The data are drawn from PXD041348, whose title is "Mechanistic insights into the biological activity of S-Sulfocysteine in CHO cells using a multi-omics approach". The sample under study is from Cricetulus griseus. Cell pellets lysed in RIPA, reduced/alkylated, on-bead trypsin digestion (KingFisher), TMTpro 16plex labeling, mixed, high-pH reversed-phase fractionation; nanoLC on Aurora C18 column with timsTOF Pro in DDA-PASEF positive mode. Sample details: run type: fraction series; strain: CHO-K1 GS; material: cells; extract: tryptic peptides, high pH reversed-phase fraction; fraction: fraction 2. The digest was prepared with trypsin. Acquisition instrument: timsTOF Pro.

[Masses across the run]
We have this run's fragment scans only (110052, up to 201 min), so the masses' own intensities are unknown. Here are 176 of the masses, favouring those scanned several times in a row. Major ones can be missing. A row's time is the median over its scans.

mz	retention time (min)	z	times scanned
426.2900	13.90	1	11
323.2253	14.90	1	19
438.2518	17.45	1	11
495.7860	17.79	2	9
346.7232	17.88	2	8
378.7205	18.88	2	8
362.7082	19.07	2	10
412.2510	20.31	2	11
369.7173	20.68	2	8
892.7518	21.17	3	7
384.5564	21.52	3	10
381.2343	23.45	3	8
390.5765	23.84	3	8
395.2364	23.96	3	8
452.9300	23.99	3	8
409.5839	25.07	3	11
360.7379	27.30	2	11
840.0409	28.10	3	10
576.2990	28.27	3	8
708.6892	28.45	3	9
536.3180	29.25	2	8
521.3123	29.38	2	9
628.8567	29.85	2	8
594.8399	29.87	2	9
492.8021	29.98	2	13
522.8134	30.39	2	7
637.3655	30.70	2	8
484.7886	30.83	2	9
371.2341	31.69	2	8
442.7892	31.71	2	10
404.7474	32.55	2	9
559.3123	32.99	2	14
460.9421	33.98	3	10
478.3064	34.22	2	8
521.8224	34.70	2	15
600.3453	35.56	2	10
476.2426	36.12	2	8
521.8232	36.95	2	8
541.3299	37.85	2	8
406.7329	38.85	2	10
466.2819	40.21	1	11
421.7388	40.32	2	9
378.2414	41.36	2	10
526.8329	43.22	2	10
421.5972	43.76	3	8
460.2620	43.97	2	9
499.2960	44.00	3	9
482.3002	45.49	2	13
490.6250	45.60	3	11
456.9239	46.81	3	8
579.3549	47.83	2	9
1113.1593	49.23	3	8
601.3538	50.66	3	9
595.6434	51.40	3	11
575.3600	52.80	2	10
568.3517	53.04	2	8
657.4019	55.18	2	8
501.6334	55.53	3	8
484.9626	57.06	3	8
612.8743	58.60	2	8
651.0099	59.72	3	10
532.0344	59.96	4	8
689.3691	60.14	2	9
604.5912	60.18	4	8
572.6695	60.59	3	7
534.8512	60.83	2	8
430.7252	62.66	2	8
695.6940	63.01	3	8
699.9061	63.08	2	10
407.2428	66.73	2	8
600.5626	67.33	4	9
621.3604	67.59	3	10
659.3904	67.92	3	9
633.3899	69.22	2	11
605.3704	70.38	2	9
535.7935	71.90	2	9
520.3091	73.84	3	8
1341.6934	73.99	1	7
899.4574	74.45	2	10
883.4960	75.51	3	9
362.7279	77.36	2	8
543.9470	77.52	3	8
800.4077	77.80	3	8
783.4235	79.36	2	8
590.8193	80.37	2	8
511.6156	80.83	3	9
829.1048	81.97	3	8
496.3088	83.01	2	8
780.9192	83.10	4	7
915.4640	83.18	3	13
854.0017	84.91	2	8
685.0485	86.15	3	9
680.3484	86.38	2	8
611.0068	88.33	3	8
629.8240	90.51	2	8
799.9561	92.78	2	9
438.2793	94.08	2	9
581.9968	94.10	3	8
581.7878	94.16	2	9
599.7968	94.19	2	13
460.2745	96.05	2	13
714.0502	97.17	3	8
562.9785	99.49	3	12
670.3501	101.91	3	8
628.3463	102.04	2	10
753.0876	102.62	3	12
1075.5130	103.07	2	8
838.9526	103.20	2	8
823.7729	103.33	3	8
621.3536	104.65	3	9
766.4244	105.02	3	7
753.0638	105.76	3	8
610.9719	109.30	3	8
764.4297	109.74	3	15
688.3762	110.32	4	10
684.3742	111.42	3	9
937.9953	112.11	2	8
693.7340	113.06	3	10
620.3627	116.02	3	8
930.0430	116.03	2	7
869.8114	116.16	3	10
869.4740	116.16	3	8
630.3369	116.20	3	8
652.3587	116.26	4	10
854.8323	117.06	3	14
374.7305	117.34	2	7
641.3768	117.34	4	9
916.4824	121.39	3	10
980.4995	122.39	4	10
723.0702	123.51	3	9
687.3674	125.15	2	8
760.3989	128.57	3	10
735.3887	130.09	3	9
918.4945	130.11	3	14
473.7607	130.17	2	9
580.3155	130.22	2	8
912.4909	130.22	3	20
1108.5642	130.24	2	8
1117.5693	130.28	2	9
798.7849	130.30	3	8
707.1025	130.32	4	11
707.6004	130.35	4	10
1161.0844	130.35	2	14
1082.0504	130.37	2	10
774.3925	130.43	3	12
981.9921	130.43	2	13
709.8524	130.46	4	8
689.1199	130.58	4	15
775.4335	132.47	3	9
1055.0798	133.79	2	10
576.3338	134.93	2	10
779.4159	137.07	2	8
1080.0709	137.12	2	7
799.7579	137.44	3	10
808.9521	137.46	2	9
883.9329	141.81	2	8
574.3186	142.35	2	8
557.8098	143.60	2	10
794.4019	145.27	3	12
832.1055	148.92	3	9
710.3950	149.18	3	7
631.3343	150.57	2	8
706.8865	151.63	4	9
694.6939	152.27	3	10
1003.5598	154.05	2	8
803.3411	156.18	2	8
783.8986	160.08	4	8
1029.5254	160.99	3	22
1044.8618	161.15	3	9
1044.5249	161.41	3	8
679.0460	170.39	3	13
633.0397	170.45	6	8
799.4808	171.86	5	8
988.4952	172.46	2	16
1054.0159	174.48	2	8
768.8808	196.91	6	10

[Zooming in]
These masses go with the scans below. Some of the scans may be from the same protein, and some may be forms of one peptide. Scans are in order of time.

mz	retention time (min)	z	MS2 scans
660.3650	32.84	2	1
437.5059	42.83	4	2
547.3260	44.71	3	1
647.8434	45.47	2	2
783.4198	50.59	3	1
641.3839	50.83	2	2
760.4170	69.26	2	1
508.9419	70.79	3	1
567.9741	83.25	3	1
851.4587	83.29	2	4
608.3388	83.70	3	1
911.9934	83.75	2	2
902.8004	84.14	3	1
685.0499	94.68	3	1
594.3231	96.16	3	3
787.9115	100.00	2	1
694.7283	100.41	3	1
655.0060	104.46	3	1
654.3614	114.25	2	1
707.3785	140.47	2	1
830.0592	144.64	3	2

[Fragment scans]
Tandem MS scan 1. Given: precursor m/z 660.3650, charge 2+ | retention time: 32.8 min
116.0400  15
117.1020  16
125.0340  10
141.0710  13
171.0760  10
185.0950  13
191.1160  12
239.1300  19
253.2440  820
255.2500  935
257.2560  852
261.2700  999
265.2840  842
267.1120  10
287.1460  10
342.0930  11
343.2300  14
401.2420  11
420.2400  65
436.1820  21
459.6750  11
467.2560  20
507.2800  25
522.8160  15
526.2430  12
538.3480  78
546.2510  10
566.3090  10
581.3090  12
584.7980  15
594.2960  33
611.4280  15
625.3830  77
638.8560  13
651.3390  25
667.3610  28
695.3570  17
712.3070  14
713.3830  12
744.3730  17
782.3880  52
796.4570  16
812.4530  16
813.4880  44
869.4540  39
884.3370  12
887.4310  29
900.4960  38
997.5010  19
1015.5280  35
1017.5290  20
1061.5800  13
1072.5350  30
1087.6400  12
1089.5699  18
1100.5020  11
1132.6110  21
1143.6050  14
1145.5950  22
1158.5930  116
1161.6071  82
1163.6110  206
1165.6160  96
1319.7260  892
Marked peaks: y2 +SK[TMTpro] 538.3480, y3 +S 625.3830, y6 +SST 900.4960, b1 +[TMTpro]-D 420.2400, b2 +S 507.2800, b3 +S 594.2960, b4 +T 695.3570, b5 +S 782.3880, a3 566.3090, a4 667.3610, precursor 1319.7260
Plausible peptides:
1. [TMTpro]-DSSTSSK[TMTpro] | 0.90

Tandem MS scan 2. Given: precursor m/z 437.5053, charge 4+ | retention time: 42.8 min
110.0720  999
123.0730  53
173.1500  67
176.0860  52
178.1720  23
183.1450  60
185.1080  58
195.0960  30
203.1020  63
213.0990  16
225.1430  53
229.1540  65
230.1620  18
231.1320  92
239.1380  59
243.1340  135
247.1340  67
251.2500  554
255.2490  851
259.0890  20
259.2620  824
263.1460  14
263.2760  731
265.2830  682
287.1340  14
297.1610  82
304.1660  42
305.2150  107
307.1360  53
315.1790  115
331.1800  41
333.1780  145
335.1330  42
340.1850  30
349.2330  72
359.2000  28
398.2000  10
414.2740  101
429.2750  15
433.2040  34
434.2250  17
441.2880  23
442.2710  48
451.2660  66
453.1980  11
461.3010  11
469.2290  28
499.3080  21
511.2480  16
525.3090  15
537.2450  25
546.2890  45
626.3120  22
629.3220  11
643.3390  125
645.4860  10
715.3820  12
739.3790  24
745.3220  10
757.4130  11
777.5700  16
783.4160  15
Marked peaks: y2 +ER 304.1660, y3 +E 433.2040, y4 +L 546.2890, y5 +P 643.3390, b1 +[TMTpro]-H 442.2710, y2-NH3 287.1340, y5-NH3 626.3120, b2-H2O 525.3090, a1 414.2740, int. PLE 340.1850, int. PLEE 469.2290, immonium H 110.0720, whole tag 305.2150
Plausible peptides:
1. [TMTpro]-HTEK[TMTpro]PLEER | 0.99

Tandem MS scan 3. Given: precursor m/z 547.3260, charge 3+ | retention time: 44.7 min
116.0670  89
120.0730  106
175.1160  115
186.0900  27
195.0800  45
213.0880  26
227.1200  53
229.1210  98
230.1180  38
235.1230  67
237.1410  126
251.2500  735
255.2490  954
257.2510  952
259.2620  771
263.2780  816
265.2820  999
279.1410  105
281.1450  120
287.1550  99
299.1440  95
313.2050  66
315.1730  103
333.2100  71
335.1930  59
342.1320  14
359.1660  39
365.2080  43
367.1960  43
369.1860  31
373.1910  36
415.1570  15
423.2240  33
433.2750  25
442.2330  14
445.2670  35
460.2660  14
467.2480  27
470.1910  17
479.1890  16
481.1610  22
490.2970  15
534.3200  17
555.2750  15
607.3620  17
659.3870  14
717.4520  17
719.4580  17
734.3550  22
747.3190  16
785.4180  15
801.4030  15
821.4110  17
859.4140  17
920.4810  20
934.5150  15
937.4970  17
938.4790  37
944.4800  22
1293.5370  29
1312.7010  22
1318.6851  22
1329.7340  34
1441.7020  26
Marked peaks: y1 +R 175.1160, b1 +[TMTpro]-Q 433.2750, b2 +T 534.3200, b5 +QEE 920.4810
Plausible peptides:
1. [TMTpro]-QTQEEIK[TMTpro]R | 0.90

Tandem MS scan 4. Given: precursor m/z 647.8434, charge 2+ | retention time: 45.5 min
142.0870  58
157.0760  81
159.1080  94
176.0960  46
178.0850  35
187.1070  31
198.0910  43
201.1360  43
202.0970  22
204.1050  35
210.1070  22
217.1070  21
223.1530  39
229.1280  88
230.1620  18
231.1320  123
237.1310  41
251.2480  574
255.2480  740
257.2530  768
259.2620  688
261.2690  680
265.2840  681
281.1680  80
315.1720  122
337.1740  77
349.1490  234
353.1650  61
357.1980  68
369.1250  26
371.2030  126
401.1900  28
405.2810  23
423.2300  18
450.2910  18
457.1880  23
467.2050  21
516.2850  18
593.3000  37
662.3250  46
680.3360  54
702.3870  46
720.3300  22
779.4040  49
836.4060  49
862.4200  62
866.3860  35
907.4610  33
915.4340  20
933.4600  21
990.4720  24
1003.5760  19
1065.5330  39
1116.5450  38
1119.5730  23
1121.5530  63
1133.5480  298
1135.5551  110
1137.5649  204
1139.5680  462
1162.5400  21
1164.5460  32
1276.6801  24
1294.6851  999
Marked peaks: y5 516.2850, y7 +SV 702.3870, y8 +C[Carbamidomethyl] 862.4200, y9 +A 933.4600, b3 +[TMTpro]-GAC[Carbamidomethyl] 593.3000, b4 +S 680.3360, b5 +V 779.4040, b7 +GA 907.4610, y3-NH3 371.2030, y9-H2O 915.4340, b4-H2O 662.3250, a2 405.2810, precursor 1294.6851
Plausible peptides:
1. [TMTpro]-GAC[Carbamidomethyl]SVGANVR | 0.90

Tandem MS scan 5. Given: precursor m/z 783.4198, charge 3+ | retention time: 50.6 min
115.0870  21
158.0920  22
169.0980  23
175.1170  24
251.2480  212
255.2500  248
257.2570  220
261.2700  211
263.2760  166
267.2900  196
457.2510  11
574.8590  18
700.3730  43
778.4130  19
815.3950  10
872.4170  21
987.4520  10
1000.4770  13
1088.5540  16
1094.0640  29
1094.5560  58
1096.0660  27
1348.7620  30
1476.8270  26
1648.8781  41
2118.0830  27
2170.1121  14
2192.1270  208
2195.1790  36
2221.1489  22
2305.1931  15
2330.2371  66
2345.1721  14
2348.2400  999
Marked peaks: y1 +R 175.1170, y5 457.2510, y8 +TAA 700.3730, y9 +D 815.3950, y10 +G 872.4170, y11 +Q 1000.4770, b7 1348.7620, b8 +Q 1476.8270, b10 +GD 1648.8781, y1-NH3 158.0920, precursor 2348.2400
Plausible peptides:
1. [TMTpro]-K[TMTpro]GPQEAEQGDTAAPAGGR | 0.90

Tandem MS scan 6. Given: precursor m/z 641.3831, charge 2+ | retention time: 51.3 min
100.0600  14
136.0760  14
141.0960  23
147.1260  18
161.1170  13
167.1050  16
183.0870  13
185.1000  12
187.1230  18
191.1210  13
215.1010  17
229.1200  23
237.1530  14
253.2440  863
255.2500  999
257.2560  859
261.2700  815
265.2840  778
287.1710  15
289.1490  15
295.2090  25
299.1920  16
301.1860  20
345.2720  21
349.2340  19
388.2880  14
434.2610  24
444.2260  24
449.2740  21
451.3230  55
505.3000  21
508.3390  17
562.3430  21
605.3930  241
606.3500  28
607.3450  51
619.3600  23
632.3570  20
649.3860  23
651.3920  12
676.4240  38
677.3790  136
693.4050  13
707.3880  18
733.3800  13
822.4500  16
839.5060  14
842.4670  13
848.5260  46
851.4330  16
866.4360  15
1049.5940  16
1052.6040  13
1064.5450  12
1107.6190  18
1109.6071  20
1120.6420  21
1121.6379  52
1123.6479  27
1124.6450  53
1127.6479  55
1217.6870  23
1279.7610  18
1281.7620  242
Marked peaks: y1 +K[TMTpro] 451.3230, y2 +G 508.3390, y3 +P 605.3930, y4 +A 676.4240, y6 +AT 848.5260, b1 +[TMTpro]-E 434.2610, b2 +A 505.3000, b3 +T 606.3500, b4 +A 677.3790, a4 649.3860
Plausible peptides:
1. [TMTpro]-EATAPGK[TMTpro] | 0.90

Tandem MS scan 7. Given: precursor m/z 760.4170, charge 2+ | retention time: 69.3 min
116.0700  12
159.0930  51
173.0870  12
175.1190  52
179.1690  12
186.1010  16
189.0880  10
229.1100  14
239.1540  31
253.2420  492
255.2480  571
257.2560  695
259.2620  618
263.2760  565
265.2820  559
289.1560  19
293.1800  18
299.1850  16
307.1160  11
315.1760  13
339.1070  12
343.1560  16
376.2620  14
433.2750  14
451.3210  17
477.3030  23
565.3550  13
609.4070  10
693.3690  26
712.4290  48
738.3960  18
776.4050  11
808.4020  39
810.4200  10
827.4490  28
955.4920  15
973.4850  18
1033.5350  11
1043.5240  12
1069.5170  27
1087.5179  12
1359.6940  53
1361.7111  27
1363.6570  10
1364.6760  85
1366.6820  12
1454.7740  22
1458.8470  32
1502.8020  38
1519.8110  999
Marked peaks: y1 +K[TMTpro] 451.3210, y2 +N 565.3550, y3 +F 712.4290, y4 +D 827.4490, y6 +SE 1043.5240, b2 +[TMTpro]-AT 477.3030, b4 +SE 693.3690, b5 +D 808.4020, b7 +FN 1069.5170, y4-NH3 810.4200, precursor 1519.8110
Plausible peptides:
1. [TMTpro]-ATSEDFNK[TMTpro] | 0.90

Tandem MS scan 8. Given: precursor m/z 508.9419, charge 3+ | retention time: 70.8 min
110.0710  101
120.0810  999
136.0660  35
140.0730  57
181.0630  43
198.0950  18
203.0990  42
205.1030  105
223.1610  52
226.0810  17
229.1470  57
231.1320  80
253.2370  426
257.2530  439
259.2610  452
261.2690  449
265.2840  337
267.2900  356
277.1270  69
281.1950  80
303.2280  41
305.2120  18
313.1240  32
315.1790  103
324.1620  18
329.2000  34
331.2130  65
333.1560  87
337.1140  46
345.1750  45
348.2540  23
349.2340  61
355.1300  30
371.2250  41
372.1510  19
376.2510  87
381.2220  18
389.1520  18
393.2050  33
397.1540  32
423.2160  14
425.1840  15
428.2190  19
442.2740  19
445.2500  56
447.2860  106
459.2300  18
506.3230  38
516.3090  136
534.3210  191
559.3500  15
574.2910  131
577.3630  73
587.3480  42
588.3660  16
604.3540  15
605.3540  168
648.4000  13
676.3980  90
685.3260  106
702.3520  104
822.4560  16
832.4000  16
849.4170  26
Marked peaks: y3 +VGR 331.2130, y4 +N 445.2500, y5 +E 574.2910, y6 +Q 702.3520, y7 +F 849.4170, b1 +[TMTpro]-A 376.2510, b2 +A 447.2860, b3 +S 534.3210, b4 +A 605.3540, b5 +A 676.3980, y4-NH3 428.2190, y6-NH3 685.3260, y7-NH3 832.4000, b3-H2O 516.3090, b4-H2O 587.3480, a1 348.2540, a3 506.3230, a4 577.3630, a5 648.4000, int. QEN 372.1510, immonium F 120.0810, whole tag 305.2120
Plausible peptides:
1. [TMTpro]-AASAAFQENVGR | 0.99

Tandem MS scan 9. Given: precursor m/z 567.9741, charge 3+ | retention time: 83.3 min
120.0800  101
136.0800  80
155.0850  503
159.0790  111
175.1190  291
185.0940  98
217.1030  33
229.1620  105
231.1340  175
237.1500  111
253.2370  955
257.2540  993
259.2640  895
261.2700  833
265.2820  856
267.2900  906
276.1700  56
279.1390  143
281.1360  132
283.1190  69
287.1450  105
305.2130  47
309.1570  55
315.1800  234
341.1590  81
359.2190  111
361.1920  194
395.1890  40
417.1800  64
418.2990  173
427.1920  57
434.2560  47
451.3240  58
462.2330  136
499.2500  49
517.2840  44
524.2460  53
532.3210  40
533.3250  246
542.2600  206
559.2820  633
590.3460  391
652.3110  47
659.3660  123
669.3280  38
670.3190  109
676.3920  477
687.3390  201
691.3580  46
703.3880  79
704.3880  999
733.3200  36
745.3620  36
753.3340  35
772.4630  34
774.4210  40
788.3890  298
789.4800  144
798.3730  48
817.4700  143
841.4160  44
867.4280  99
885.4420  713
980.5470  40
Marked peaks: y1 +R 175.1190, y2 +T 276.1700, y4 +GE 462.2330, y5 +P 559.2820, y6 +Q 687.3390, y7 +T 788.3890, y8 +P 885.4420, b1 +[TMTpro]-L 418.2990, b2 +D 533.3250, b3 +G 590.3460, b4 +N 704.3880, b5 +L 817.4700, y5-NH3 542.2600, y6-H2O 669.3280, y6-NH3 670.3190, y8-H2O 867.4280, a4 676.3920, a5 789.4800, whole tag 305.2130
Plausible peptides:
1. [TMTpro]-LDGNLPTQPGETR | 0.99

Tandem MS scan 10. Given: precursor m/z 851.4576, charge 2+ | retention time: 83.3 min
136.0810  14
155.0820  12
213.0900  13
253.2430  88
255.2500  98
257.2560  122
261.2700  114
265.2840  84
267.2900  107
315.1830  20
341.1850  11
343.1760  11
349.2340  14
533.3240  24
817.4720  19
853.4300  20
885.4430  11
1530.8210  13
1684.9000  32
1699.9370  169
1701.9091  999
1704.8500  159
Same neutral mass as scan 9, in a different charge state and at about the same time. Shared peaks include that scan's b2, b5 and y8.
Marked peaks: y8 885.4430, b2 +[TMTpro]-LD 533.3240, b5 +GNL 817.4720, precursor 1701.9091
Plausible peptides:
1. [TMTpro]-LDGNLPTQPGETR | 0.60

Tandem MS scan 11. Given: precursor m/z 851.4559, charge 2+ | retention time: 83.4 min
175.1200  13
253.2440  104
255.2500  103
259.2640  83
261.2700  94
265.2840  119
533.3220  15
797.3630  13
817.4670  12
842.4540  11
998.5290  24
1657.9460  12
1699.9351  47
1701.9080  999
The same neutral mass as scan 9, at another charge and at about the same time. Recurring here: scan 9's b2, b5 and y1.
Marked peaks: y1 +R 175.1200, y9 998.5290, b2 +[TMTpro]-LD 533.3220, b5 +GNL 817.4670, precursor-H2O++ 842.4540, precursor 1701.9080
Plausible peptides:
1. [TMTpro]-LDGNLPTQPGETR | 0.90

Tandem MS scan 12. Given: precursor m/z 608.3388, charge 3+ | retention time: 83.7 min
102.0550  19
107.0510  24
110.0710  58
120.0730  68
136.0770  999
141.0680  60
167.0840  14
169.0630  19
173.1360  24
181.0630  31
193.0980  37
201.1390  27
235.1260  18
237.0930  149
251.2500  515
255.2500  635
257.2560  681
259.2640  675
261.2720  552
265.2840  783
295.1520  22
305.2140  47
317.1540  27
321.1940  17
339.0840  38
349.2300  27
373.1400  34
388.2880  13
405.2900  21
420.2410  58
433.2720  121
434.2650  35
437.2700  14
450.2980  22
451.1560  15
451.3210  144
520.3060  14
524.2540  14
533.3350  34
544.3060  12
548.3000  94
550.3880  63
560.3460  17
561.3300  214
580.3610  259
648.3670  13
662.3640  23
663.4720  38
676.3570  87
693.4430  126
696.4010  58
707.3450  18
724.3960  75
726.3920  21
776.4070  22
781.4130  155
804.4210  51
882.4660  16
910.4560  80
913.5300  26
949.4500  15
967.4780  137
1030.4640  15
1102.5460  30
Marked peaks: y1 +K[TMTpro] 451.3210, y2 +E 580.3610, y3 +I 693.4430, y5 +GY 913.5300, b1 +[TMTpro]-Q 433.2720, b2 +Q 561.3300, b3 +Y 724.3960, b4 +G 781.4130, b5 +E 910.4560, b6 +G 967.4780, y4-NH3++ 420.2410, b2-NH3 544.3060, a2 533.3350, a3 696.4010, a5 882.4660, immonium E 102.0550, immonium Y 136.0770, whole tag 305.2140
Plausible peptides:
1. [TMTpro]-QQYGEGYIEK[TMTpro] | 0.90

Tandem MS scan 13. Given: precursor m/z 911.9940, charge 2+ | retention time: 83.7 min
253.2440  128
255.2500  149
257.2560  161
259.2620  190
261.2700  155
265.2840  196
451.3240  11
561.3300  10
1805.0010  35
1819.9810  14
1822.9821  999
Marked peaks: y1 +K[TMTpro] 451.3240, b2 +[TMTpro]-QQ 561.3300, precursor 1822.9821
Plausible peptides:
1. [TMTpro]-QQYGEGYIEK[TMTpro] | 0.60

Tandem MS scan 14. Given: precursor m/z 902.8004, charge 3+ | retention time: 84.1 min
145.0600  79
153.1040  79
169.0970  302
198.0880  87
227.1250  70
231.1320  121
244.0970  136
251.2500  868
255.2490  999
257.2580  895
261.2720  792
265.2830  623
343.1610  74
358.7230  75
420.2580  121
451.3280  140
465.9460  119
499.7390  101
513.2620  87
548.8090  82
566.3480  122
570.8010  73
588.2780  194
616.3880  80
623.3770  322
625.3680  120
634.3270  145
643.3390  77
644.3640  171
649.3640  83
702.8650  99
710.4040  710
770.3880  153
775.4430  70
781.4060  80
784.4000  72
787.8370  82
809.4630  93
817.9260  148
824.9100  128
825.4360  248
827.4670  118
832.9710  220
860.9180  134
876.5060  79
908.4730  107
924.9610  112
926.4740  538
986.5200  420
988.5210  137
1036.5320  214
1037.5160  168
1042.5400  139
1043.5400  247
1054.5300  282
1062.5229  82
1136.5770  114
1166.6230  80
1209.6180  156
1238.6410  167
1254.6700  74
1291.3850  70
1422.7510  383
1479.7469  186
Marked peaks: y1 +K[TMTpro] 451.3280, y2 +D 566.3480, y3 +G 623.3770, y4 +S 710.4040, y5 +D 825.4360, y6 +T 926.4740, y7 +Q 1054.5300, y9 +SL 1254.6700, y11 +PA 1422.7510, y12 +G 1479.7469, y16++ 924.9610, b4 644.3640, b7 +VDQ 986.5200, b8 +G 1043.5400, y6-H2O 908.4730, y7-H2O 1036.5320, y7-NH3 1037.5160, y11-H2O++ 702.8650, b10-H2O 1209.6180, int. QVD 343.1610
Plausible peptides:
1. [TMTpro]-GGPQVDQGPSGPASLQTDSGDK[TMTpro] | 0.99

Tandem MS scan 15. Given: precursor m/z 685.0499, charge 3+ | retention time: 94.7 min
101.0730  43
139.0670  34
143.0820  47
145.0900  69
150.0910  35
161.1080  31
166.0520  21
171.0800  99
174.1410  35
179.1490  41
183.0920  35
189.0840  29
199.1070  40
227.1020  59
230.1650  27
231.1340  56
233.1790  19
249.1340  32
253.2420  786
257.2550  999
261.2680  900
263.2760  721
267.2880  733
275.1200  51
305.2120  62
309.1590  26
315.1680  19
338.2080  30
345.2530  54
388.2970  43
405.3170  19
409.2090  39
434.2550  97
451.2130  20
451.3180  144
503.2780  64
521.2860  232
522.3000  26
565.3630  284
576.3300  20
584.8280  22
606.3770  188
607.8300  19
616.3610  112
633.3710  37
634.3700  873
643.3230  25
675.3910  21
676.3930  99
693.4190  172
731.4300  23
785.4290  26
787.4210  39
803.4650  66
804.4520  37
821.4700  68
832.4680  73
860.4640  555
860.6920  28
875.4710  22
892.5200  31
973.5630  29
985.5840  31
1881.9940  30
Marked peaks: y1 +K[TMTpro] 451.3180, y2 +N 565.3630, y3 +Q 693.4190, y4 +Q 821.4700, y5 +A 892.5200, b1 +[TMTpro]-E 434.2550, b2 +S 521.2860, b3 +L 634.3700, b4 +P 731.4300, b5 +E 860.4640, y3-NH3 676.3930, y4-H2O 803.4650, y4-NH3 804.4520, b2-H2O 503.2780, b3-H2O 616.3610, a3 606.3770, a5 832.4680, whole tag 305.2120
Plausible peptides:
1. [TMTpro]-ESLPELSTAQQNK[TMTpro] | 0.99

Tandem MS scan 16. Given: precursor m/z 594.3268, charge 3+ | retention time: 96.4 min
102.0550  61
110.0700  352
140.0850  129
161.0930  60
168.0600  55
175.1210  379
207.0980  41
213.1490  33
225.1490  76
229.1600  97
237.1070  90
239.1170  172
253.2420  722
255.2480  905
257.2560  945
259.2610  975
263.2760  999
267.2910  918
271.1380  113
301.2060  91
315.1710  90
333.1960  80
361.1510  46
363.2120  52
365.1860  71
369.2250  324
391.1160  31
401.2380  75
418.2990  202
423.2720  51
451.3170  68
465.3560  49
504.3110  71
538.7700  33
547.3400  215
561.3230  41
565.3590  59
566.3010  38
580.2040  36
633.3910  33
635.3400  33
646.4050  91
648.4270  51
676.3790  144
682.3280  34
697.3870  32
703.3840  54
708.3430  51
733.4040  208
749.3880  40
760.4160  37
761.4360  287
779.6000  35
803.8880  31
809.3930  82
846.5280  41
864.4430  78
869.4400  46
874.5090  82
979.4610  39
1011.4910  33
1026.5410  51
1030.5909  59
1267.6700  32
Marked peaks: none
Plausible peptides: none found
Some peaks fit a peptide that may have been co-isolated: [TMTpro]-IEVDLVTHSDPPR/3 at m/z 594.66, with y1 175.1210, y3 369.2250, b2 547.3400, b3 646.4050, y6 708.3430, b4 761.4360, y7 809.3930

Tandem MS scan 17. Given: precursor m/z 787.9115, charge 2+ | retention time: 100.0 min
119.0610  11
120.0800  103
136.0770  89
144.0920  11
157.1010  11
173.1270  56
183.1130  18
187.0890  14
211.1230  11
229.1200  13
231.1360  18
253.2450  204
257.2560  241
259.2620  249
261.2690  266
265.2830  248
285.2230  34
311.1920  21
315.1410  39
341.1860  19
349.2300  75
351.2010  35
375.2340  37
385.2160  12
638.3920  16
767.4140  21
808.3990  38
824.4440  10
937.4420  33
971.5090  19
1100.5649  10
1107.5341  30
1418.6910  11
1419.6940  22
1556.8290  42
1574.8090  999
Marked peaks: y3 +SLR 375.2340, y7 808.3990, y8 +E 937.4420, y10 +AV 1107.5341, b3 +[TMTpro]-YAV 638.3920, b4 +E 767.4140, b5 +G 824.4440, b6 +F 971.5090, precursor 1574.8090, immonium F 120.0800, immonium Y 136.0770
Plausible peptides:
1. [TMTpro]-YAVEGFNDSLR | 0.90

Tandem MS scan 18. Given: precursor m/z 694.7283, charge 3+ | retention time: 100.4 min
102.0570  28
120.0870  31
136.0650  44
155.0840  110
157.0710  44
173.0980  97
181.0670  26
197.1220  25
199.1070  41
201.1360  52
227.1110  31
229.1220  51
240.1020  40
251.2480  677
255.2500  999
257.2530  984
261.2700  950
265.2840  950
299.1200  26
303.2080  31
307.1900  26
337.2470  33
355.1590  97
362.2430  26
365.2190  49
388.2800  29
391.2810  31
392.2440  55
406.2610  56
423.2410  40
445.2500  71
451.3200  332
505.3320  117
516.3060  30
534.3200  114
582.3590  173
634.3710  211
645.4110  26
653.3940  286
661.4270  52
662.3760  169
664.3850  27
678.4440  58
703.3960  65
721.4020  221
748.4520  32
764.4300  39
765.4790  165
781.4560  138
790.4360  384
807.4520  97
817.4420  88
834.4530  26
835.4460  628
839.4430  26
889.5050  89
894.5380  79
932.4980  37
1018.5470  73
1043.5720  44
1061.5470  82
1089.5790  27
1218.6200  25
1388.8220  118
Marked peaks: y1 +K[TMTpro] 451.3200, y3 +NI 678.4440, y4 +S 765.4790, b1 +[TMTpro]-T 406.2610, b2 +Q 534.3200, b3 +Q 662.3760, b4 +Q 790.4360, b5 +V 889.5050, b6 +E 1018.5470, b7 +A 1089.5790, b8 +E 1218.6200, y3-NH3 661.4270, y4-NH3 748.4520, b2-H2O 516.3060
Plausible peptides:
1. [TMTpro]-TQQQVEAEVSNIK[TMTpro] | 0.99
Likely also present: [TMTpro]-SLESNPEQLQAMK[TMTpro]/3 at m/z 695.05, with b2 505.3320, y2 582.3590, b3 634.3710, y3 653.3940, b4 721.4020, y4 781.4560, b5 835.4460, y5 894.5380, b6 932.4980, b7 1061.5470

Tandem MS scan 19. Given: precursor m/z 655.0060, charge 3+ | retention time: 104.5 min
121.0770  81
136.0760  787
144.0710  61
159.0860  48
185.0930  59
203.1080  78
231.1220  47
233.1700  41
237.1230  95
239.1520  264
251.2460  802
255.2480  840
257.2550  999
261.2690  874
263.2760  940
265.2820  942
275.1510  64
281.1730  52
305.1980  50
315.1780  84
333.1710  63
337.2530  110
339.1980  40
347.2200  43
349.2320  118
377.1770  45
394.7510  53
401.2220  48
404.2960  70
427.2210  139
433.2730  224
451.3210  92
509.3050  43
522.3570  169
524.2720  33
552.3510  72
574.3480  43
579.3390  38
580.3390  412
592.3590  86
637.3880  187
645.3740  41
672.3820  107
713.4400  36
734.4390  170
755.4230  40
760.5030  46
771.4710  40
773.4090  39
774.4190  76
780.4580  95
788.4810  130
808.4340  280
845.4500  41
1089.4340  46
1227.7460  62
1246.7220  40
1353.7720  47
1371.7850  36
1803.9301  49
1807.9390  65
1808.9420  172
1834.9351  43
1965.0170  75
Marked peaks: y1 +K[TMTpro] 451.3210, y2 +A 522.3570, y3 +D 637.3880, y4 +P 734.4390, b1 +[TMTpro]-Q 433.2730, b2 +F 580.3390, b4 +PM 808.4340, a2 552.3510, immonium Y 136.0760
Plausible peptides:
1. [TMTpro]-QFPMYEEPDAK[TMTpro] | 0.99

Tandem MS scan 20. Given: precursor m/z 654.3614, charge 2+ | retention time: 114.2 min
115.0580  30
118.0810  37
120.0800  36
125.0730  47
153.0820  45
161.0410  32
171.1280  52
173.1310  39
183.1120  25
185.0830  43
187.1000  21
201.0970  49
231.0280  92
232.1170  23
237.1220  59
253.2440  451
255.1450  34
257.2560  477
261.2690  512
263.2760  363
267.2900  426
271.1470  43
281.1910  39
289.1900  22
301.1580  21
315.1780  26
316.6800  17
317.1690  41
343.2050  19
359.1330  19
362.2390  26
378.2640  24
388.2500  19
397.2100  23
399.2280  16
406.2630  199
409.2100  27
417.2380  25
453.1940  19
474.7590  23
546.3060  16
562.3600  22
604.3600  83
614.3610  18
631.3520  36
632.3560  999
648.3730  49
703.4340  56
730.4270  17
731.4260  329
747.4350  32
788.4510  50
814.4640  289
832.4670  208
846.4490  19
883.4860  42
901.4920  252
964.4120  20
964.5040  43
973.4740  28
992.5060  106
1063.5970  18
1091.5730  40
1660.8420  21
Marked peaks: b1 +[TMTpro]-T 406.2630, b3 +PE 632.3560, b4 +V 731.4260, b5 +T 832.4670, b6 +C[Carbamidomethyl] 992.5060, b7 +V 1091.5730, b5-H2O 814.4640, a1 378.2640, a3 604.3600, a4 703.4340, a6 964.5040
Plausible peptides:
1. [TMTpro]-TPEVTC[Carbamidomethyl]VVV | 0.98

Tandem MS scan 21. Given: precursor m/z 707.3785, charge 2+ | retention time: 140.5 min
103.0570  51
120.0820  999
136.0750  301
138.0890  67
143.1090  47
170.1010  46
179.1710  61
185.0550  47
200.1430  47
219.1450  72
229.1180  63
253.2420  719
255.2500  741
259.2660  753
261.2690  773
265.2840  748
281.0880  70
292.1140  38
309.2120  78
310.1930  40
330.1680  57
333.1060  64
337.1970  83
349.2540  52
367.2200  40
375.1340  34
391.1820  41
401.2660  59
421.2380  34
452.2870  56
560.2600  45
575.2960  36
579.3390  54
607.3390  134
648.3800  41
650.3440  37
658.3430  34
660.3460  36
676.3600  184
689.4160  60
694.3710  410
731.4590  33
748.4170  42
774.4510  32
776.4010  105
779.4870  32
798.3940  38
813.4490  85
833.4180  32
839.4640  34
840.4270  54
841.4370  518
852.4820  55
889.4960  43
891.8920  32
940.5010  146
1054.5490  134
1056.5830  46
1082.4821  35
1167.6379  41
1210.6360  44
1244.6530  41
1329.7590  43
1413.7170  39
Marked peaks: b3 +[TMTpro]-SNT 607.3390, b4 +S 694.3710, b5 +F 841.4370, b6 +V 940.5010, b7 +N 1054.5490, b8 +L 1167.6379, y2-H2O 229.1180, b4-H2O 676.3600, a3 579.3390, a5 813.4490, immonium F 120.0820
Plausible peptides:
1. [TMTpro]-SNTSFVNLDL | 0.99

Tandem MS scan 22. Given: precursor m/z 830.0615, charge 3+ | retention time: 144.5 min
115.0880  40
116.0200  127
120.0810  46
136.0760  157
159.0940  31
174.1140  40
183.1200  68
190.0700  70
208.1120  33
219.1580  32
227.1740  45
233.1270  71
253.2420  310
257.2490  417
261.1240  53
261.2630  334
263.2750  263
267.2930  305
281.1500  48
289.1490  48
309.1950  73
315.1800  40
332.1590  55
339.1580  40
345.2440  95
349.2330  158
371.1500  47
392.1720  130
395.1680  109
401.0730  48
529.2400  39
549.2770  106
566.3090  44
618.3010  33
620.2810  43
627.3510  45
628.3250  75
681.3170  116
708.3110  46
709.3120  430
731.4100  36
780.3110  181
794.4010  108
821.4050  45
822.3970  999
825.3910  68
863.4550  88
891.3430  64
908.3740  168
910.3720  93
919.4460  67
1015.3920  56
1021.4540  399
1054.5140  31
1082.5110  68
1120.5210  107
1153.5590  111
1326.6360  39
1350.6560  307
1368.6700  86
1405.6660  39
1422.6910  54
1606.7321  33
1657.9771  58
Marked peaks: y3 +GC[Carbamidomethyl]R 392.1720, y5 +LD 620.2810, y6 +C[Carbamidomethyl] 780.3110, y7 +Q 908.3740, y8 +L 1021.4540, y9 +V 1120.5210, b2 +[TMTpro]-ED 549.2770, b3 +C[Carbamidomethyl] 709.3120, b4 +L 822.3970, b5 +P 919.4460, b6 +Y 1082.5110, b7 +A 1153.5590, y7-NH3 891.3430, a3 681.3170, a4 794.4010, a6 1054.5140, int. PY-CO 233.1270, int. PY 261.1240, int. PYA 332.1590, immonium Y 136.0760
Plausible peptides:
1. [TMTpro]-EDC[Carbamidomethyl]LPYANTVLQC[Carbamidomethyl]LDGC[Carbamidomethyl]R | 0.99

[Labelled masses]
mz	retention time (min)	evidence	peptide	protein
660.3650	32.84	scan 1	[TMTpro]-DSSTSSK[TMTpro]	Osbpl8
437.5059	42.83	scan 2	[TMTpro]-HTEK[TMTpro]PLEER	A-kinase anchor protein 8 (A0A061HZM1)
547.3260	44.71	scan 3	[TMTpro]-QTQEEIK[TMTpro]R	Osbpl8
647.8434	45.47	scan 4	[TMTpro]-GAC[Carbamidomethyl]SVGANVR	Tbcd
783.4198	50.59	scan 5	[TMTpro]-K[TMTpro]GPQEAEQGDTAAPAGGR	Chtf18
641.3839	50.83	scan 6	[TMTpro]-EATAPGK[TMTpro]	Chtf18
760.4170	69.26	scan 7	[TMTpro]-ATSEDFNK[TMTpro]	Elmo1
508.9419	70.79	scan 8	[TMTpro]-AASAAFQENVGR	Tbcd
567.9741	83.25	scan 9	[TMTpro]-LDGNLPTQPGETR	Tbcd
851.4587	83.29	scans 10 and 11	[TMTpro]-LDGNLPTQPGETR	Tbcd
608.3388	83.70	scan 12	[TMTpro]-QQYGEGYIEK[TMTpro]	Dhrs9
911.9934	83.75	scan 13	[TMTpro]-QQYGEGYIEK[TMTpro] (uncertain)	Dhrs9, if the peptide is right
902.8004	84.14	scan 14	[TMTpro]-GGPQVDQGPSGPASLQTDSGDK[TMTpro]	Chtf18
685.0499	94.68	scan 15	[TMTpro]-ESLPELSTAQQNK[TMTpro]	Cops7b
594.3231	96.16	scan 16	unknown	-
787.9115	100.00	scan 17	[TMTpro]-YAVEGFNDSLR	Dhrs9
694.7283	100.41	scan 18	[TMTpro]-TQQQVEAEVSNIK[TMTpro]	Cops7b
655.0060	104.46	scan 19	[TMTpro]-QFPMYEEPDAK[TMTpro]	A-kinase anchor protein 8 (A0A061HZM1)
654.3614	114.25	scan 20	[TMTpro]-TPEVTC[Carbamidomethyl]VVV	-
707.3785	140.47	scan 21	[TMTpro]-SNTSFVNLDL	Dhrs9
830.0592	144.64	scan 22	[TMTpro]-EDC[Carbamidomethyl]LPYANTVLQC[Carbamidomethyl]LDGC[Carbamidomethyl]R	Tbcd

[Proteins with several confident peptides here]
- Scans 1 and 3: 2 peptides of Oxysterol-binding protein (Osbpl8, A0A9J7F576). These scans cover residues 124-130 and 890-897 of its 940 residues.
- Scans 2 and 19: 2 peptides of A-kinase anchor protein 8 (H671_5g15142, A0A061HZM1). These scans cover residues 936-946 and 1262-1270 of its 1327 residues.
- Scans 4, 8, 9, 11 and 22: 4 peptides of Tubulin-specific chaperone D (Tbcd, A0A9J7GD53). These scans cover residues 179-191, 276-293, 466-475 and 520-531 of its 1205 residues. Scan 10 may belong here too.
- Scans 5, 6 and 14: 3 peptides of Chromosome transmission fidelity protein 18 homolog (Chtf18, G3HBV4). These scans cover residues 331-337, 449-466 and 857-878 of its 968 residues.
- Scans 12, 17 and 21: 3 peptides of Dehydrogenase/reductase 9 (Dhrs9, G3GU84). These scans cover residues 184-194, 239-248 and 255-264 of its 322 residues. Scan 13 may belong here too.
- Scans 15 and 18: 2 peptides of COP9 signalosome complex subunit 7b isoform X1 (Cops7b, A0A9J7F7T2). These scans cover residues 83-95 and 220-232 of its 279 residues.